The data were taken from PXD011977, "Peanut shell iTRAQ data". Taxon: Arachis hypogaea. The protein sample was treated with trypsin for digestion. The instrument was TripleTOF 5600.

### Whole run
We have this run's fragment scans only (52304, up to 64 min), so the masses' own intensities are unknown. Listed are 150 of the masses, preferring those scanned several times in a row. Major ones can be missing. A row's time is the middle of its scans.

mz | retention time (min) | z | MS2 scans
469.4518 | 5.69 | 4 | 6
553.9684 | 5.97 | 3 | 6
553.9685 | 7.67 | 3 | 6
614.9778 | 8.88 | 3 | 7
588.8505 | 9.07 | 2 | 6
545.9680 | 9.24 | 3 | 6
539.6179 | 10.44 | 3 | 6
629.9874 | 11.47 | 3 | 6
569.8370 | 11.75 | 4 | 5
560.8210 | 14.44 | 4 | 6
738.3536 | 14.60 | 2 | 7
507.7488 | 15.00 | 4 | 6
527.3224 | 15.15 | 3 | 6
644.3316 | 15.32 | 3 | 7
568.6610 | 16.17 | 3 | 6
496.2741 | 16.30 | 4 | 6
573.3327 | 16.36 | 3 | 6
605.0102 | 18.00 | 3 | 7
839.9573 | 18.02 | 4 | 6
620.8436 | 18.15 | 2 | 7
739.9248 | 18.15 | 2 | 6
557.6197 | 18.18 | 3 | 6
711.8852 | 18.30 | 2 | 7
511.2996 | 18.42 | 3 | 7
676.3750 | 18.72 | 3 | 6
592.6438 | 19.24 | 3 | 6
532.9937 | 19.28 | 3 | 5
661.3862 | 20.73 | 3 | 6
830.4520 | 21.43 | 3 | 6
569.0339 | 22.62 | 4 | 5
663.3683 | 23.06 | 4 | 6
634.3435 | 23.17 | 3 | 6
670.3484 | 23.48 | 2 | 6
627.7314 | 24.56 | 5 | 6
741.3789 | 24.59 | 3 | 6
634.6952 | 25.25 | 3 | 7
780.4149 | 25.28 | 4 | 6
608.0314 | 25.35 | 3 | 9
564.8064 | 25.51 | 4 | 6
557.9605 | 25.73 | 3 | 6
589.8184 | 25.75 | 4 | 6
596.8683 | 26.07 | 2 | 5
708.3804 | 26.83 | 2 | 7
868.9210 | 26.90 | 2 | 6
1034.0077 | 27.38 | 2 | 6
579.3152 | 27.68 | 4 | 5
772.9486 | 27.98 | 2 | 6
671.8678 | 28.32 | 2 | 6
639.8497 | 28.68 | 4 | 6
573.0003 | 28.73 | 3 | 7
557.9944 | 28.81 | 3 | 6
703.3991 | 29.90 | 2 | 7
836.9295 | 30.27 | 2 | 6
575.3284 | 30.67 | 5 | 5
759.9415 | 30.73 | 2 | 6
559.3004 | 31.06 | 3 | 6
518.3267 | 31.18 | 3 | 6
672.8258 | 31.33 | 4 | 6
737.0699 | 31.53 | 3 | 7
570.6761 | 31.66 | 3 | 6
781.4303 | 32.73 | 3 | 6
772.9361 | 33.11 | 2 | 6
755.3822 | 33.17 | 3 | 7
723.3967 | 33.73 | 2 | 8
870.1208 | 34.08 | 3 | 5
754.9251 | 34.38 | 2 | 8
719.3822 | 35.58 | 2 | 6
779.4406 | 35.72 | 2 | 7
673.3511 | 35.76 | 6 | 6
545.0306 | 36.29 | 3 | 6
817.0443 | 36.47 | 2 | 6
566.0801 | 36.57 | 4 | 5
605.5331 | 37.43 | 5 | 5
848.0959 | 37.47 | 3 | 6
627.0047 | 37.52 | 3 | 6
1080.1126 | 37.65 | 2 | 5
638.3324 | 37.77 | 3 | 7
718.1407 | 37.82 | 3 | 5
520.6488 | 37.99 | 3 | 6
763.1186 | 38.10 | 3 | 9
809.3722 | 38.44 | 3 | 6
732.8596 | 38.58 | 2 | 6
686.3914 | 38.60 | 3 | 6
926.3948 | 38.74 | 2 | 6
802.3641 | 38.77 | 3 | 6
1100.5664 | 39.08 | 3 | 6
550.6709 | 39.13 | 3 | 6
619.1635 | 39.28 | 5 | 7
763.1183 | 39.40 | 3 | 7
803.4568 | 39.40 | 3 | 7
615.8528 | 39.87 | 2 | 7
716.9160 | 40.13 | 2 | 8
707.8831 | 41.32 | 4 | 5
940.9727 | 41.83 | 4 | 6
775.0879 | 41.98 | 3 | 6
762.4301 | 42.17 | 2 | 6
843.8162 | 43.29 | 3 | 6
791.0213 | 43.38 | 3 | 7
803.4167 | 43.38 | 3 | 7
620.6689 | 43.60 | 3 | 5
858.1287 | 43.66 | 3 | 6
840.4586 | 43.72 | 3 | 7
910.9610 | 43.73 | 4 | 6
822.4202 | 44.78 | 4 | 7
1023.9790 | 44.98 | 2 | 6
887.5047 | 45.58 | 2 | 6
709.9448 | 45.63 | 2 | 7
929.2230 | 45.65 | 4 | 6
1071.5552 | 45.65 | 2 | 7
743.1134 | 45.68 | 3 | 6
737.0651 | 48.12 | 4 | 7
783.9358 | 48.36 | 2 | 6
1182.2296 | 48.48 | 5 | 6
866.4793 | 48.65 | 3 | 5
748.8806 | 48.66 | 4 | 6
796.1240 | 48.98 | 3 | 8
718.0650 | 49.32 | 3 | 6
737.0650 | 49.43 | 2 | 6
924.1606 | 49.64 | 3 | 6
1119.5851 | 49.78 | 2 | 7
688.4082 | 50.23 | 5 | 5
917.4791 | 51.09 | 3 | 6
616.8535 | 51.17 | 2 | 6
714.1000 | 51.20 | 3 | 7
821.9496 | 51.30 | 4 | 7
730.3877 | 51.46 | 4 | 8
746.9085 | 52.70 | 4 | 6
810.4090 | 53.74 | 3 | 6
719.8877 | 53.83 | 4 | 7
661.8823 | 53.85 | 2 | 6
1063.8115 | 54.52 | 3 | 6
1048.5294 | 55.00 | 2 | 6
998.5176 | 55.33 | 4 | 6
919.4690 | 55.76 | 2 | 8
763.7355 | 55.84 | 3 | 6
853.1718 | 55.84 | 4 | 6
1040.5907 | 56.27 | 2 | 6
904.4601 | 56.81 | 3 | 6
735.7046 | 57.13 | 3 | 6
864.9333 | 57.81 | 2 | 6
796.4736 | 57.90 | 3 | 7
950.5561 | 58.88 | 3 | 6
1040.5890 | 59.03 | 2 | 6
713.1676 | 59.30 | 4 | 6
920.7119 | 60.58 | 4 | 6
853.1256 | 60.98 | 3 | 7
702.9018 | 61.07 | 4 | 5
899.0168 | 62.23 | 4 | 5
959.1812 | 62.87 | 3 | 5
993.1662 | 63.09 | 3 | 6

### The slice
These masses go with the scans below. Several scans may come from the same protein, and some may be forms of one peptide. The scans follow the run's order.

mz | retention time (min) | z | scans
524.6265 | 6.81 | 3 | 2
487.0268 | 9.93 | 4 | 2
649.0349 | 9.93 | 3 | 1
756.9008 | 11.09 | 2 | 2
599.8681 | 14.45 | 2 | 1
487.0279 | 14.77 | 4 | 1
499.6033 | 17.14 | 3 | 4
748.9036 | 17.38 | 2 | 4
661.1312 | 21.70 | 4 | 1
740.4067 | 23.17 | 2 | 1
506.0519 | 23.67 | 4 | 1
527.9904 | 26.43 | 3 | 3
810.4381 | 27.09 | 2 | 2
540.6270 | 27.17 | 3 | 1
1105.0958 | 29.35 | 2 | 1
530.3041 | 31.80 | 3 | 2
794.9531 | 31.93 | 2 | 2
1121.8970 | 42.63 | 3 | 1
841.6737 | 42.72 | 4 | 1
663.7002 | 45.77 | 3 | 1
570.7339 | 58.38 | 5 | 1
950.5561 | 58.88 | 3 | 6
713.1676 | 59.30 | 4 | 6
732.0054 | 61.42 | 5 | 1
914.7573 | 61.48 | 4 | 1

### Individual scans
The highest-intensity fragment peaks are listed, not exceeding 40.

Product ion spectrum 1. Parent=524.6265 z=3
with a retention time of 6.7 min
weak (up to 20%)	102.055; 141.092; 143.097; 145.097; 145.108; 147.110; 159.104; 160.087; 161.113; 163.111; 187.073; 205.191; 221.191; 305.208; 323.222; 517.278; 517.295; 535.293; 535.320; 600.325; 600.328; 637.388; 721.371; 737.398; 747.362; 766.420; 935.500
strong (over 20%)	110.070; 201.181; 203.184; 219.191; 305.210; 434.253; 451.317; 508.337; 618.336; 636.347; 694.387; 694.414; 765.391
Proposed sequence: [iTRAQ8plex]-ETTEIGEGK[iTRAQ8plex]
Conf.: 99%
Annotated peaks: 765.391 (b4), 508.337 (y2), 434.253 (b1), 451.317 (y1), 618.336 (b3-H2O), 305.210 (tag ion), 636.347 (b3), 102.055 (imm E), 535.293 (b2), 737.398 (a4), 517.295 (b2-H2O), 637.388 (y3), 935.500 (b6), 187.073 (internal GE)

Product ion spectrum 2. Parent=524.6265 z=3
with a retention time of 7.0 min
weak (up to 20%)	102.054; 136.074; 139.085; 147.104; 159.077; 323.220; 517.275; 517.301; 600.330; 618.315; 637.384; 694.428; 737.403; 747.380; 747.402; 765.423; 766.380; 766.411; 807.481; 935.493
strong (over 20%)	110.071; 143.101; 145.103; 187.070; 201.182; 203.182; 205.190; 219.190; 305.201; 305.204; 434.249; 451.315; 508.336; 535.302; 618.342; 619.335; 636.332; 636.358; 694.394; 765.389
Same precursor as scan 1 and at about the same time. Shared peaks include scan 1's b1, b2, b3, b4, b6, y1, y2 and y3.
Proposed sequence: [iTRAQ8plex]-ETTEIGEGK[iTRAQ8plex]
Conf.: 99%
Annotated peaks: 765.389 (b4), 508.336 (y2), 434.249 (b1), 694.394 (y4), 451.315 (y1), 618.342 (b3-H2O), 636.358 (b3), 187.070 (internal GE), 535.302 (b2), 637.384 (y3), 747.380 (b4-H2O), 517.301 (b2-H2O), 935.493 (b6), 807.481 (y5), 102.054 (imm E), 159.077 (internal GE-CO)

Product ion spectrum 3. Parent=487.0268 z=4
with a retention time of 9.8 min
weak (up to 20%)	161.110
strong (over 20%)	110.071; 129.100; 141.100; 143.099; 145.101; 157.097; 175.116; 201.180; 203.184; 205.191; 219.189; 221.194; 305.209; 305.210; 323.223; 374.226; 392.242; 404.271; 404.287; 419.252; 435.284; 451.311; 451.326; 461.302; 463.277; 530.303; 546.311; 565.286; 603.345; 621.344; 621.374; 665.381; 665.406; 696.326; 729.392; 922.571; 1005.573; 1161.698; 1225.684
Proposed sequence: [iTRAQ8plex]-SATGVGVM[Oxidation]LSDRK[iTRAQ8plex]
Conf.: 99%
Annotated peaks: 392.242 (b1), 621.344 (b4), 305.210 (tag ion), 463.277 (b2), 1225.684 (y8), 603.345 (b4-H2O), 922.571 (y5), 546.311 (b3-H2O), 451.311 (y1), 435.284 (a2)

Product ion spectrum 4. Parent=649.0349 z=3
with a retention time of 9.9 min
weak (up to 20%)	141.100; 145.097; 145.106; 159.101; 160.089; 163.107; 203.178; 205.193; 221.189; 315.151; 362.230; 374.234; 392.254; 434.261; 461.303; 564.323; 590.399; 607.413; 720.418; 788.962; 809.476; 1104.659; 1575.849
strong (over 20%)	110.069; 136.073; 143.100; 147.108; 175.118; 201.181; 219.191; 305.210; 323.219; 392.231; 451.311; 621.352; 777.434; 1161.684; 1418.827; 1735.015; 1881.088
Proposed sequence: [iTRAQ8plex]-SATGVGVM[Oxidation]LSDRK[iTRAQ8plex]
Conf.: 99%
Annotated peaks: 451.311 (y1), 621.352 (b4), 305.210 (tag ion), 777.434 (b6), 1161.684 (y8-CH4SO), 564.323 (b3), 720.418 (b5), 607.413 (y2), 590.399 (y2-NH3), 1104.659 (y7-CH4SO), 809.476 (y4)

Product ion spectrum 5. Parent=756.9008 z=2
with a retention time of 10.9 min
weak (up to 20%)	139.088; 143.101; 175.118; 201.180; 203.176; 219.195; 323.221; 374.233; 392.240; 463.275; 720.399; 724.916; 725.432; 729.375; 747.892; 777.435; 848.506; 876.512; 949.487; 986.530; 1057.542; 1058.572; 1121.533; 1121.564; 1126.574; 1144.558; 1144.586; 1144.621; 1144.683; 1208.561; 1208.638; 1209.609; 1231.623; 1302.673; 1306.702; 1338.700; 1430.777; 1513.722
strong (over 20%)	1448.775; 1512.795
Proposed sequence: [iTRAQ8plex]-SATGVGVM[Oxidation]LSDR
Conf.: 90%
Annotated peaks: 1512.795 (precursor), 175.118 (y1), 463.275 (b2), 986.530 (y10-CH4SO), 392.240 (b1), 747.892 (precursor-H2O++), 876.512 (b7), 949.487 (y9), 777.435 (b6), 1121.564 (y11), 1338.700 (b11)

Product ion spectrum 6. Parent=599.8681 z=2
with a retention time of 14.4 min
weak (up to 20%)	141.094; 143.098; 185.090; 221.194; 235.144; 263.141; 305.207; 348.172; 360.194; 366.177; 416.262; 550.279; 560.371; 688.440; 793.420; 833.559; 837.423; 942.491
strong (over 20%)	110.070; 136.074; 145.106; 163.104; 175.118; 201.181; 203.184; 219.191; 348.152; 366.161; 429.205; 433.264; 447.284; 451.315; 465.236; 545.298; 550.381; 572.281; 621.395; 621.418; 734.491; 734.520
Proposed sequence: TTYVIAVK[iTRAQ8plex]
Conf.: 99%
Annotated peaks: 136.074 (imm Y), 451.315 (y1), 621.418 (y3), 348.152 (b3-H2O), 550.381 (y2), 734.491 (y4), 465.236 (b4), 366.161 (b3), 185.090 (b2-H2O), 833.559 (y5)

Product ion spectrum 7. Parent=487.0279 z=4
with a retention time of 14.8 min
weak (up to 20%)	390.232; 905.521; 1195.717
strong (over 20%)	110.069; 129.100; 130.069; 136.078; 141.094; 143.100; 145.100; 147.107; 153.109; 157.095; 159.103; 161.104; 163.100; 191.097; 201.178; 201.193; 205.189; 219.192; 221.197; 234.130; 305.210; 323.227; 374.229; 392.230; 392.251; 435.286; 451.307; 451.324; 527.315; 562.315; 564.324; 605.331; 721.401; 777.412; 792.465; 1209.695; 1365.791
Proposed sequence: [iTRAQ8plex]-SATGVGVM[Oxidation]LSDRK[iTRAQ8plex]
Conf.: 90%
Annotated peaks: 451.324 (y1), 305.210 (tag ion), 564.324 (b3), 392.251 (b1), 792.465 (y4-NH3), 435.286 (a2), 390.232 (y7+++), 905.521 (y5-NH3)

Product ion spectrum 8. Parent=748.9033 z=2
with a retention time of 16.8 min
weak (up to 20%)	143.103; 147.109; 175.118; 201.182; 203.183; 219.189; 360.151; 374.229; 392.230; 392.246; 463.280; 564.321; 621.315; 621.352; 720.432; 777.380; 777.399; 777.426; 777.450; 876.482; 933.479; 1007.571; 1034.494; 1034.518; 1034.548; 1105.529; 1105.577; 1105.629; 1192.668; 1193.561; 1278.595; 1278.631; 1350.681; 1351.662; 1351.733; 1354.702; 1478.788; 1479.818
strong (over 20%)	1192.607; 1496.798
Against scan 5, the neutral mass is about 16.00 Da lighter. Recurring here: scan 5's b1, b2, b6 and y1. Moved by the same mass: that scan's y9 to 933.479, y11 to 1105.577.
Proposed sequence: [iTRAQ8plex]-SATGVGVMLSDR
Conf.: 99%
Annotated peaks: 1496.798 (precursor), 175.118 (y1), 1105.577 (y11), 392.246 (b1), 933.479 (y9), 777.399 (y7), 463.280 (b2), 564.321 (b3), 777.450 (b6), 1034.518 (y10), 621.352 (b4), 720.432 (b5), 360.151 (y3-NH3)

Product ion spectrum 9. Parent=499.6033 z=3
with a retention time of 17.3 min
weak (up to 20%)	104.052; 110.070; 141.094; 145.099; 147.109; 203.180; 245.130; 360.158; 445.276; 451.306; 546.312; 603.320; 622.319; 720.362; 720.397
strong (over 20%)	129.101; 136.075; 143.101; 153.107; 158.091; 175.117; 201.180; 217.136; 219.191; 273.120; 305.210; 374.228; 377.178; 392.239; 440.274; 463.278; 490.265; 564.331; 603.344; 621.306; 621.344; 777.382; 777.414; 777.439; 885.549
The same neutral mass as scan 8, in a different charge state. Recurring here: scan 8's b1, b2, b3, b4, b6, y1 and y7.
Proposed sequence: [iTRAQ8plex]-SATGVGVMLSDR
Conf.: 99%
Annotated peaks: 621.344 (b4), 621.306 (y5), 392.239 (b1), 490.265 (y4), 175.117 (y1), 777.382 (y7), 377.178 (y3), 777.439 (b6), 463.278 (b2), 564.331 (b3), 217.136 (internal ML-CO), 158.091 (y1-NH3), 305.210 (tag ion), 273.120 (y2-NH3), 603.344 (b4-H2O), 104.052 (imm M), 445.276 (b2-H2O), 360.158 (y3-NH3), 546.312 (b3-H2O), 720.362 (y6), 245.130 (internal ML)

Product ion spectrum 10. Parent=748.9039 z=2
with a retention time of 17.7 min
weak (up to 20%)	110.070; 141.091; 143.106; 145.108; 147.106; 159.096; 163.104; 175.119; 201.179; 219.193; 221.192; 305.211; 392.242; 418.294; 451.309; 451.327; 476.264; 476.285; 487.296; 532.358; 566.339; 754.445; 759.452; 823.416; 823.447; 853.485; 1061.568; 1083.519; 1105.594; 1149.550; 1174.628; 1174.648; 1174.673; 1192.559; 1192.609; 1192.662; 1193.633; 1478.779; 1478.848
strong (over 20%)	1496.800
Proposed sequence: [iTRAQ8plex]-SATGVGVMLSDR
Conf.: 60%
Annotated peaks: 1496.800 (precursor), 175.119 (y1), 305.211 (tag ion), 392.242 (b1)

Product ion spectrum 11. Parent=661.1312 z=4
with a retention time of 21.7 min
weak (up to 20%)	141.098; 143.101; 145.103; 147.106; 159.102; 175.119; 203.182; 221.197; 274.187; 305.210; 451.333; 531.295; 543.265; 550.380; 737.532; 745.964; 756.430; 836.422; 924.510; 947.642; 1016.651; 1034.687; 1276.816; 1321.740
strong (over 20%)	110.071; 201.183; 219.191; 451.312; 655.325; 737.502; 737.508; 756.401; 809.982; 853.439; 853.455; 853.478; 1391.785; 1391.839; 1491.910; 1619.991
Proposed sequence: [iTRAQ8plex]-K[iTRAQ8plex]PLSIEDVQVAPPQAGEVR
Conf.: 99%
Annotated peaks: 1391.839 (b7), 737.508 (b1), 853.455 (y8), 756.401 (y7), 809.982 (b9++), 1034.687 (b4), 274.187 (y2), 836.422 (y8-NH3), 1276.816 (b6), 175.119 (y1), 745.964 (b8++), 947.642 (b3), 1016.651 (b4-H2O), 531.295 (y5)

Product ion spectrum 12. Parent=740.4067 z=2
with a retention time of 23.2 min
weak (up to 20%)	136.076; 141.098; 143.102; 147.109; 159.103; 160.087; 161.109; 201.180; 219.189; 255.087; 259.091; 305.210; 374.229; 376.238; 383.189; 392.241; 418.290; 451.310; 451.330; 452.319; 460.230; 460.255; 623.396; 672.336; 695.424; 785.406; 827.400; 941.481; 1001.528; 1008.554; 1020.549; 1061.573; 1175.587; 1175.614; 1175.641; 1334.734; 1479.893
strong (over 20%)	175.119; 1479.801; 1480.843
Proposed sequence: [iTRAQ8plex]-SFGVLPDAVDR
Conf.: 85%
Annotated peaks: 1479.801 (precursor), 175.119 (y1), 460.255 (y4), 305.210 (tag ion), 785.406 (y7), 392.241 (b1), 1020.549 (b7), 672.336 (y6)

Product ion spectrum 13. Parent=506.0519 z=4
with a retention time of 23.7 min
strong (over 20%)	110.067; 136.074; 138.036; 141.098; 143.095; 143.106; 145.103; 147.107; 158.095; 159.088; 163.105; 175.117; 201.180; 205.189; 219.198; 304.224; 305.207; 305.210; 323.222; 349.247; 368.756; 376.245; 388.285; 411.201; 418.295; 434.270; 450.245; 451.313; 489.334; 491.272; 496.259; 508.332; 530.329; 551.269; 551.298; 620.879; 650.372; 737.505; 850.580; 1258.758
Proposed sequence: [iTRAQ8plex]-K[iTRAQ8plex]LYGSTLVTGFAR
Conf.: 85%
Annotated peaks: 551.298 (y5), 450.245 (y4), 305.210 (tag ion), 136.074 (imm Y), 737.505 (b1), 175.117 (y1), 620.879 (b6-H2O++), 650.372 (y6), 496.259 (y10-NH3++), 1258.758 (b6), 158.095 (y1-NH3)

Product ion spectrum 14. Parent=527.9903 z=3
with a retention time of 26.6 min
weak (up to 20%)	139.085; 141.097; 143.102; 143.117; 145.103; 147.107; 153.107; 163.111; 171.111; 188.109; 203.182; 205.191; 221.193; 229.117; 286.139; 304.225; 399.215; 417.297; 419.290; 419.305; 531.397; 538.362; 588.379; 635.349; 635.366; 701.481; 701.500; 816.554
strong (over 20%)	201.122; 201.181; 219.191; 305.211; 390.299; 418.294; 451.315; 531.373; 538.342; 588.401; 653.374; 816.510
Proposed sequence: [iTRAQ8plex]-IIGIDIDSK[iTRAQ8plex]
Conf.: 99%
Annotated peaks: 418.294 (b1), 588.401 (b3), 816.510 (b5), 653.374 (y3), 201.122 (internal ID-CO), 305.211 (tag ion), 538.342 (y2), 451.315 (y1), 531.373 (b2), 390.299 (a1), 143.117 (internal IG-CO), 171.111 (internal IG), 229.117 (internal ID), 286.139 (internal GID), 635.366 (y3-H2O), 701.481 (b4)

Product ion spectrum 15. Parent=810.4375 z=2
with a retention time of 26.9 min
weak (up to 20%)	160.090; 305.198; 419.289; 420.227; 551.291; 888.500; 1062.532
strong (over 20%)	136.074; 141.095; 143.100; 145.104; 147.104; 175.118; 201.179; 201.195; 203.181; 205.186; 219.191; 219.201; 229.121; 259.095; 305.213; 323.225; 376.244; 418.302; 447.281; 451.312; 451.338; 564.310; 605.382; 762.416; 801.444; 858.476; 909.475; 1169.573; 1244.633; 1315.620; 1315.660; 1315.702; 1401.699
Proposed sequence: [iTRAQ8plex]-AAWEFMEK[iTRAQ8plex]
Conf.: 95%
Annotated peaks: 451.312 (y1), 376.244 (b1), 762.416 (b4), 1244.633 (y7), 909.475 (b5), 305.213 (tag ion), 858.476 (y4), 447.281 (b2), 605.382 (a3), 801.444 (precursor-H2O++), 1169.573 (b7), 419.289 (a2)

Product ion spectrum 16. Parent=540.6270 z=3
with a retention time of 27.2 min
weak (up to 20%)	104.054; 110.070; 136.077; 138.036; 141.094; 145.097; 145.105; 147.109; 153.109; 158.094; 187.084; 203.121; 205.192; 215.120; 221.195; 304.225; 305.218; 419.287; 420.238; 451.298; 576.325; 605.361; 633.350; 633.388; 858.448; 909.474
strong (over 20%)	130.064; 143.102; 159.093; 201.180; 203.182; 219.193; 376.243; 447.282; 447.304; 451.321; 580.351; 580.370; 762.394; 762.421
The same neutral mass as scan 15, at another charge and at about the same time. The peaks in common include scan 15's b1, b2, b4, b5 and y1.
Proposed sequence: [iTRAQ8plex]-AAWEFMEK[iTRAQ8plex]
Conf.: 98%
Annotated peaks: 447.282 (b2), 376.243 (b1), 159.093 (imm W), 451.321 (y1), 762.421 (b4), 580.370 (y2), 605.361 (a3), 419.287 (a2), 104.054 (imm M), 909.474 (b5)

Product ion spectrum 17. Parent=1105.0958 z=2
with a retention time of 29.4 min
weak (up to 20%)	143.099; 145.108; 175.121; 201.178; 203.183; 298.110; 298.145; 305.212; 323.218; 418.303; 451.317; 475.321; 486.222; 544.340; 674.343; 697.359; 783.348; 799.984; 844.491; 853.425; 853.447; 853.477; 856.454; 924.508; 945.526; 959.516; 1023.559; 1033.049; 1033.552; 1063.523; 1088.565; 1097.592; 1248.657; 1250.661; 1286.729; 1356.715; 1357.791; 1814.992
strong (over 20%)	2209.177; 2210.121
Relative to scan 11, this peptide measures about 432.32 Da lighter. Shared peaks include scan 11's y1 and y8. Moved by the same mass: that scan's b7 to 959.516 (b6 here).
Proposed sequence: [iTRAQ8plex]-PLSIEDVQVAPPQAGEVR
Conf.: 75%
Annotated peaks: 853.447 (y8), 305.212 (tag ion), 924.508 (y9), 959.516 (b6), 175.121 (y1), 674.343 (y13-H2O++), 1023.559 (y10), 1250.661 (y12)

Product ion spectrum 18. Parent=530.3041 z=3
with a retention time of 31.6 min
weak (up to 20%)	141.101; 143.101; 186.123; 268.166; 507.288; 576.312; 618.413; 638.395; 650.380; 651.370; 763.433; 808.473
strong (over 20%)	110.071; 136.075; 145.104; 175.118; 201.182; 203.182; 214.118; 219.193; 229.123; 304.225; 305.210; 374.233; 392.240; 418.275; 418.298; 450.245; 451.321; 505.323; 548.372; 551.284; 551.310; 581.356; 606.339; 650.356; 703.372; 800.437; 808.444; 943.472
Against scan 13, this peptide measures about 432.29 Da lighter. Shared peaks include that scan's y1, y4 and y5.
Proposed sequence: [iTRAQ8plex]-LYGSTLVTGFAR
Conf.: 99%
Annotated peaks: 418.298 (b1), 551.284 (y5), 136.075 (imm Y), 650.356 (y6), 450.245 (y4), 175.118 (y1), 305.210 (tag ion), 808.444 (b5-H2O), 581.356 (b2), 763.433 (y7)

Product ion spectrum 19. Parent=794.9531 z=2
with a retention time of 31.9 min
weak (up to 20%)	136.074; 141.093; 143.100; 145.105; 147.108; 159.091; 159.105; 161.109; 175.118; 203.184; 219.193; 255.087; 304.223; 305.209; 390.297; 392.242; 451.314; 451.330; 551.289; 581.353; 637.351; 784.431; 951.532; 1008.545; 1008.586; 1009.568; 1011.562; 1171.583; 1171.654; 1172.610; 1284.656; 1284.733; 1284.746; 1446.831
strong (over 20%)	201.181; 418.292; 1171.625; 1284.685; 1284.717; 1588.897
Same neutral mass as scan 18, at another charge and at about the same time. Recurring here: scan 18's b1, b2, y1 and y5.
Proposed sequence: [iTRAQ8plex]-LYGSTLVTGFAR
Conf.: 90%
Annotated peaks: 1588.897 (precursor), 418.292 (b1), 1171.625 (y11), 305.209 (tag ion), 175.118 (y1), 1008.545 (y10), 136.074 (imm Y), 581.353 (b2), 951.532 (y9), 390.297 (a1), 551.289 (y5)

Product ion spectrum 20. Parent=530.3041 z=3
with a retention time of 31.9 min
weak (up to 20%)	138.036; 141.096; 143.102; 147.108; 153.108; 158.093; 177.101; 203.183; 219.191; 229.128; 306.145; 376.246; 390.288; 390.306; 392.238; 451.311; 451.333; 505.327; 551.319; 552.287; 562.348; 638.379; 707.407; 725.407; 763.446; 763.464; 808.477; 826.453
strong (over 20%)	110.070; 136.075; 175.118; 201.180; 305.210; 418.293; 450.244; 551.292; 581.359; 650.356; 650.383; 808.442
Same precursor as scan 18 and at about the same time. Shared peaks include scan 18's b1, b2, y1, y4, y5, y6 and y7.
Proposed sequence: [iTRAQ8plex]-LYGSTLVTGFAR
Conf.: 99%
Annotated peaks: 418.293 (b1), 551.292 (y5), 650.356 (y6), 136.075 (imm Y), 450.244 (y4), 581.359 (b2), 808.442 (b5-H2O), 175.118 (y1), 305.210 (tag ion), 229.128 (y2-NH3), 158.093 (y1-NH3), 707.407 (b4-H2O), 638.379 (b3), 763.446 (y7), 826.453 (b5), 725.407 (b4), 390.306 (a1), 306.145 (internal TGF)

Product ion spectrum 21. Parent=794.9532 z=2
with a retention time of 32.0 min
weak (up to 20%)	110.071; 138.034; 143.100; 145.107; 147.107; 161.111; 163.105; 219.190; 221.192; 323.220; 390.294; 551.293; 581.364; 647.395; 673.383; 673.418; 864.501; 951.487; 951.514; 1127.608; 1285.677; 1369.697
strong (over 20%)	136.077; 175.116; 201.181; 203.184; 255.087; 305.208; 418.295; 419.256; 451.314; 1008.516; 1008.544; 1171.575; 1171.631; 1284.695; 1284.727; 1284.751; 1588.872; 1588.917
The same precursor as scan 19 and at about the same time. Shared peaks include scan 19's b1, b2, y1, y5, y9, y10 and y11.
Proposed sequence: [iTRAQ8plex]-LYGSTLVTGFAR
Conf.: 99%
Annotated peaks: 1171.631 (y11), 418.295 (b1), 1008.544 (y10), 136.077 (imm Y), 175.116 (y1), 951.514 (y9), 864.501 (y8), 551.293 (y5), 581.364 (b2)

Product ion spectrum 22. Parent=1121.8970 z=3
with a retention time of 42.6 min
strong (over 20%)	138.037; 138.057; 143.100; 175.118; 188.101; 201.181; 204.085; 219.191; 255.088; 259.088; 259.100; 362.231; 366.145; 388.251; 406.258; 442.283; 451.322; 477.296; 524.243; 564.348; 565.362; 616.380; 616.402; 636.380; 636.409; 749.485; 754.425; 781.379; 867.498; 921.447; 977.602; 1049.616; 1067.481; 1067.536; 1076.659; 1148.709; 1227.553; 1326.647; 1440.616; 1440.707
Proposed sequence: [iTRAQ8plex]-TASC[Carbamidomethyl]GGTQC[Carbamidomethyl]VNSFGDEQLAVDLLANK[iTRAQ8plex]
Conf.: 90%
Annotated peaks: 451.322 (y1), 636.409 (y3), 749.485 (y4), 477.296 (b2), 406.258 (b1), 977.602 (y6), 1227.553 (b9), 781.379 (b5), 1076.659 (y7), 565.362 (y2), 921.447 (b7-H2O)

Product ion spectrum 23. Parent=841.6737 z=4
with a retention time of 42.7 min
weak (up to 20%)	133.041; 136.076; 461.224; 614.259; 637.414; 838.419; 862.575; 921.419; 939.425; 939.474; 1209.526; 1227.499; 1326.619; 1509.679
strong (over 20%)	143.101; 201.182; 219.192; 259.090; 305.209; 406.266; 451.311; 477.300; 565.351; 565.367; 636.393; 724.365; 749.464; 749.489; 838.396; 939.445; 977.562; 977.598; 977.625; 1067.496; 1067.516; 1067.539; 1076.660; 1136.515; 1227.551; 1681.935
The same neutral mass as scan 22, at another charge and at about the same time. Recurring here: scan 22's b1, b2, b9, y1, y2, y4, y6 and y7.
Proposed sequence: [iTRAQ8plex]-TASC[Carbamidomethyl]GGTQC[Carbamidomethyl]VNSFGDEQLAVDLLANK[iTRAQ8plex]
Conf.: 99%
Annotated peaks: 636.393 (y3), 451.311 (y1), 749.489 (y4), 565.351 (y8-H2O++), 977.598 (y6), 565.367 (y2), 838.396 (b6), 939.445 (b7), 1067.516 (b8), 724.365 (b4), 477.300 (b2), 406.266 (b1), 1227.551 (b9), 1076.660 (y7), 862.575 (y5), 1326.619 (b10), 1509.679 (b12-H2O), 1209.526 (b9-H2O)

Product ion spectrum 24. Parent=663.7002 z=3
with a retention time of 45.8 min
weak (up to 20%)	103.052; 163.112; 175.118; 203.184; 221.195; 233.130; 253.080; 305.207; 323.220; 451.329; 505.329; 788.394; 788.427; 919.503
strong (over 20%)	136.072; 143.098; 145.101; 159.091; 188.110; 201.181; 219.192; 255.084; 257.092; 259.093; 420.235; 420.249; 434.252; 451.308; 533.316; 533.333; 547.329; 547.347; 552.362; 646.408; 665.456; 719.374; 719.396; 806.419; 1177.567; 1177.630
Proposed sequence: [iTRAQ8plex]-EIGDSLEEFLTK[iTRAQ8plex]
Conf.: 99%
Annotated peaks: 434.252 (b1), 552.362 (y2), 806.419 (b5), 547.347 (b2), 665.456 (y3), 1177.567 (b8), 719.396 (b4), 919.503 (b6), 788.394 (b5-H2O)

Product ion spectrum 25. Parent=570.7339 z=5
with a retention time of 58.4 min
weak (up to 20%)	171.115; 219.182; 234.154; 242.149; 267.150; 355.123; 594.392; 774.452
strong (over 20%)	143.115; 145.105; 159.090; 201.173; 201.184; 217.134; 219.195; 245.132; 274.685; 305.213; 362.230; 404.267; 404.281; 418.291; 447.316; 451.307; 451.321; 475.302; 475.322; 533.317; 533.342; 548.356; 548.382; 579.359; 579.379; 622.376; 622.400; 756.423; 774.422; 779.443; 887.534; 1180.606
Proposed sequence: [iTRAQ8plex]-VEPGSIVAVFGLGTVGLAVAEGAK[iTRAQ8plex]
Conf.: 90%
Annotated peaks: 451.321 (y1), 533.317 (b2), 404.281 (b1), 305.213 (tag ion), 579.379 (y3), 756.423 (b5-H2O), 774.422 (b5), 779.443 (y5), 242.149 (internal GLA)

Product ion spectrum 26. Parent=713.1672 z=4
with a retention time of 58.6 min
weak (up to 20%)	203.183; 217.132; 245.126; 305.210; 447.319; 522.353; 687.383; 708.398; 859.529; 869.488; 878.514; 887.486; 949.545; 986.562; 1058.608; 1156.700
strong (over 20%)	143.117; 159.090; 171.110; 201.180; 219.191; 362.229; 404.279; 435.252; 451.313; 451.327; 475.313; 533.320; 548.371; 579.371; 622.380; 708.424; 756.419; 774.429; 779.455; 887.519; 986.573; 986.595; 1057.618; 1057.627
The same neutral mass as scan 25, in a different charge state and at about the same time. The peaks in common include that scan's b1, b2, b5, y1, y3 and y5.
Proposed sequence: [iTRAQ8plex]-VEPGSIVAVFGLGTVGLAVAEGAK[iTRAQ8plex]
Conf.: 99%
Annotated peaks: 533.320 (b2), 887.519 (b6), 756.419 (b5-H2O), 774.429 (b5), 579.371 (y3), 451.313 (y1), 404.279 (b1), 779.455 (y5), 986.573 (b7), 1057.618 (b8), 171.110 (internal VA), 708.424 (y4), 143.117 (internal VA-CO), 878.514 (y6), 522.353 (y2), 1156.700 (b9), 305.210 (tag ion), 949.545 (y7), 869.488 (b6-H2O)

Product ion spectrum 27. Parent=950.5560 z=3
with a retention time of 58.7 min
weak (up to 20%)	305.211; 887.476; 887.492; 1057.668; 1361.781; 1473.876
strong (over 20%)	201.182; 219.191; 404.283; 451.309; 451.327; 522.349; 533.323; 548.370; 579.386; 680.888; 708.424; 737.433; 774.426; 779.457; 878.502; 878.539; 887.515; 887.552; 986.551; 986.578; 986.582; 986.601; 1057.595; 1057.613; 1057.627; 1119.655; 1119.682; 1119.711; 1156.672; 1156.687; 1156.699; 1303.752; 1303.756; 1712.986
The same neutral mass as scan 26, in a different charge state and at about the same time. Shared peaks include scan 26's b7, b8, b9, y1, y2, y3, y4 and y5.
Proposed sequence: [iTRAQ8plex]-VEPGSIVAVFGLGTVGLAVAEGAK[iTRAQ8plex]
Conf.: 99%
Annotated peaks: 779.457 (y5), 1156.687 (b9), 533.323 (b2), 1057.613 (b8), 878.539 (y6), 579.386 (y3), 1119.655 (y9), 451.309 (y1), 1712.986 (b15-H2O), 708.424 (y4), 887.515 (b6), 1303.756 (b10), 522.349 (y2), 404.283 (b1), 986.582 (b7), 774.426 (b5), 305.211 (tag ion), 1473.876 (b12)

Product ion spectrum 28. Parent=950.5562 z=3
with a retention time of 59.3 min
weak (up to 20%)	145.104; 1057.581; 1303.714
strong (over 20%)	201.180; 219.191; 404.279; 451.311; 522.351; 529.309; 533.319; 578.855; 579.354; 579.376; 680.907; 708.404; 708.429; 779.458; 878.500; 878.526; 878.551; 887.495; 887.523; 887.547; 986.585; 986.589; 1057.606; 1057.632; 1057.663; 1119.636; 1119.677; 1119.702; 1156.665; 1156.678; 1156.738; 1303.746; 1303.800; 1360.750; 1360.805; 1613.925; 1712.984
The same precursor as scan 27. The peaks in common include scan 27's b10, y1, y2, y3, y4, y5, y6 and y9.
Proposed sequence: [iTRAQ8plex]-VEPGSIVAVFGLGTVGLAVAEGAK[iTRAQ8plex]
Conf.: 99%
Annotated peaks: 779.458 (y5), 1156.678 (b9), 451.311 (y1), 579.376 (y3), 1119.677 (y9), 986.585 (b7), 533.319 (b2), 1057.632 (b8), 1712.984 (b15-H2O), 404.279 (b1), 878.526 (y6), 522.351 (y2), 1303.746 (b10), 708.429 (y4), 887.523 (b6), 1613.925 (b14-H2O)

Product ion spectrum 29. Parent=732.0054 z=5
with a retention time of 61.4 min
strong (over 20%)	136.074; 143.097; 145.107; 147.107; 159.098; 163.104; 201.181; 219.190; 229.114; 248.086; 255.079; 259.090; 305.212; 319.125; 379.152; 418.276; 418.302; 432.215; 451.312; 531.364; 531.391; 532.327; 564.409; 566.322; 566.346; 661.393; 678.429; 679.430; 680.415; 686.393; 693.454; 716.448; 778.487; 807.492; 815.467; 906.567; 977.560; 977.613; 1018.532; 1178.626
Proposed sequence: [iTRAQ8plex]-LLFEVAPLGLLIENAGGYSTDGQQSVLDK[iTRAQ8plex]
Conf.: 90%
Annotated peaks: 451.312 (y1), 807.492 (b4), 418.302 (b1), 679.430 (y3), 566.346 (y2), 136.074 (imm Y), 977.613 (b6), 906.567 (b5), 305.212 (tag ion), 778.487 (y4)

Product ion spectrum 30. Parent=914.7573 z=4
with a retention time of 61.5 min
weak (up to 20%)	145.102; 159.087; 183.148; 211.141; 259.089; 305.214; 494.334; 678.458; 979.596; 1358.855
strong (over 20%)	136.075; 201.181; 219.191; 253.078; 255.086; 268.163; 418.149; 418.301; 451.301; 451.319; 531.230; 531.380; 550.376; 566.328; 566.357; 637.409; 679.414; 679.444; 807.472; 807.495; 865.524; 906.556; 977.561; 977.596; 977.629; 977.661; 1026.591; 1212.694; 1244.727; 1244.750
The same neutral mass as scan 29, in a different charge state and at about the same time. Recurring here: scan 29's b1, b4, b5, b6 and y1.
Proposed sequence: [iTRAQ8plex]-LLFEVAPLGLLIENAGGYSTDGQQSVLDK[iTRAQ8plex]
Conf.: 90%
Annotated peaks: 451.319 (y1), 1244.750 (b9), 977.596 (b6), 906.556 (b5), 807.495 (b4), 865.524 (y5), 268.163 (internal VAP), 418.301 (b1), 136.075 (imm Y), 531.380 (b2), 305.214 (tag ion), 494.334 (internal PLGLL), 678.458 (b3)

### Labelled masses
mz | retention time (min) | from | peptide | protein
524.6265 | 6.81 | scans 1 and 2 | [iTRAQ8plex]-ETTEIGEGK[iTRAQ8plex] | Sedoheptulose-1,7-bisphosphatase, chloroplastic (A0A445C7I8)
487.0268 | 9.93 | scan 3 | [iTRAQ8plex]-SATGVGVM[Oxidation]LSDRK[iTRAQ8plex] | S-(hydroxymethyl)glutathione dehydrogenase (A0A445CPZ0)
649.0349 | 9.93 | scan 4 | [iTRAQ8plex]-SATGVGVM[Oxidation]LSDRK[iTRAQ8plex] | S-(hydroxymethyl)glutathione dehydrogenase (A0A445CPZ0)
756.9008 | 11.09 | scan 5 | [iTRAQ8plex]-SATGVGVM[Oxidation]LSDR | S-(hydroxymethyl)glutathione dehydrogenase (A0A445CPZ0)
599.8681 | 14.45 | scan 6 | TTYVIAVK[iTRAQ8plex] | Sedoheptulose-1,7-bisphosphatase, chloroplastic (A0A445C7I8)
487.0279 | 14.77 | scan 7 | [iTRAQ8plex]-SATGVGVM[Oxidation]LSDRK[iTRAQ8plex] | S-(hydroxymethyl)glutathione dehydrogenase (A0A445CPZ0)
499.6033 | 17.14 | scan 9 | [iTRAQ8plex]-SATGVGVMLSDR | S-(hydroxymethyl)glutathione dehydrogenase (A0A445CPZ0)
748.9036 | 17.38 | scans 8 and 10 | [iTRAQ8plex]-SATGVGVMLSDR | S-(hydroxymethyl)glutathione dehydrogenase (A0A445CPZ0)
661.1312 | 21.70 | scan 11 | [iTRAQ8plex]-K[iTRAQ8plex]PLSIEDVQVAPPQAGEVR | S-(hydroxymethyl)glutathione dehydrogenase (A0A445CPZ0)
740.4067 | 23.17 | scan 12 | [iTRAQ8plex]-SFGVLPDAVDR | methylcrotonoyl-CoA carboxylase (A0A444X3K9)
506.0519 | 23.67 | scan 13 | [iTRAQ8plex]-K[iTRAQ8plex]LYGSTLVTGFAR | methylcrotonoyl-CoA carboxylase (A0A444X3K9)
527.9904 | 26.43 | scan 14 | [iTRAQ8plex]-IIGIDIDSK[iTRAQ8plex] | S-(hydroxymethyl)glutathione dehydrogenase (A0A445CPZ0)
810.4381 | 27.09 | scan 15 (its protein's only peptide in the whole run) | [iTRAQ8plex]-AAWEFMEK[iTRAQ8plex] | NAD-dependent epimerase/dehydratase domain-containing protein (A0A444ZDF2) (rests on one peptide)
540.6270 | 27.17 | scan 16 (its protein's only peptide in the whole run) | [iTRAQ8plex]-AAWEFMEK[iTRAQ8plex] | NAD-dependent epimerase/dehydratase domain-containing protein (A0A444ZDF2) (rests on one peptide)
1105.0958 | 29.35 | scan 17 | [iTRAQ8plex]-PLSIEDVQVAPPQAGEVR (uncertain) | S-(hydroxymethyl)glutathione dehydrogenase (A0A445CPZ0), if the peptide is right
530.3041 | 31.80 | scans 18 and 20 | [iTRAQ8plex]-LYGSTLVTGFAR | methylcrotonoyl-CoA carboxylase (A0A444X3K9)
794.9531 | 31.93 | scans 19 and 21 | [iTRAQ8plex]-LYGSTLVTGFAR | methylcrotonoyl-CoA carboxylase (A0A444X3K9)
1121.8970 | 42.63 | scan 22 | [iTRAQ8plex]-TASC[Carbamidomethyl]GGTQC[Carbamidomethyl]VNSFGDEQLAVDLLANK[iTRAQ8plex] | Sedoheptulose-1,7-bisphosphatase, chloroplastic (A0A445C7I8)
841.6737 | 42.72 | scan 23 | [iTRAQ8plex]-TASC[Carbamidomethyl]GGTQC[Carbamidomethyl]VNSFGDEQLAVDLLANK[iTRAQ8plex] | Sedoheptulose-1,7-bisphosphatase, chloroplastic (A0A445C7I8)
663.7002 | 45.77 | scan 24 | [iTRAQ8plex]-EIGDSLEEFLTK[iTRAQ8plex] | Sedoheptulose-1,7-bisphosphatase, chloroplastic (A0A445C7I8)
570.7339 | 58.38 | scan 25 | [iTRAQ8plex]-VEPGSIVAVFGLGTVGLAVAEGAK[iTRAQ8plex] | S-(hydroxymethyl)glutathione dehydrogenase (A0A445CPZ0)
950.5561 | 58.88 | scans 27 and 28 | [iTRAQ8plex]-VEPGSIVAVFGLGTVGLAVAEGAK[iTRAQ8plex] | S-(hydroxymethyl)glutathione dehydrogenase (A0A445CPZ0)
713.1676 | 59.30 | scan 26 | [iTRAQ8plex]-VEPGSIVAVFGLGTVGLAVAEGAK[iTRAQ8plex] | S-(hydroxymethyl)glutathione dehydrogenase (A0A445CPZ0)
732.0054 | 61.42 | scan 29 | [iTRAQ8plex]-LLFEVAPLGLLIENAGGYSTDGQQSVLDK[iTRAQ8plex] | Sedoheptulose-1,7-bisphosphatase, chloroplastic (A0A445C7I8)
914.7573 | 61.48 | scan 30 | [iTRAQ8plex]-LLFEVAPLGLLIENAGGYSTDGQQSVLDK[iTRAQ8plex] | Sedoheptulose-1,7-bisphosphatase, chloroplastic (A0A445C7I8)

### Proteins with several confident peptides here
- Scans 1, 2, 6, 22, 23, 24, 29 and 30: 5 peptides of Sedoheptulose-1,7-bisphosphatase, chloroplastic (Ahy_A07g032659, A0A445C7I8). These scans cover residues 141-152, 179-204, 289-296, 317-325 and 390-418 of its 460 residues.
- Scans 3, 4, 5, 7, 8, 9, 11, 14, 25, 26, 27 and 28: 5 peptides of S-(hydroxymethyl)glutathione dehydrogenase (Ahy_A06g027814, A0A445CPZ0). These scans cover residues 20-38, 118-130, 192-215 and 222-230 of its 379 residues. Scans 10 and 17 may belong here too.
- Scans 12, 13, 18, 19, 20 and 21: 3 peptides of methylcrotonoyl-CoA carboxylase (Ahy_B10g103347, A0A444X3K9). These scans cover residues 28-38 and 355-367 of its 569 residues.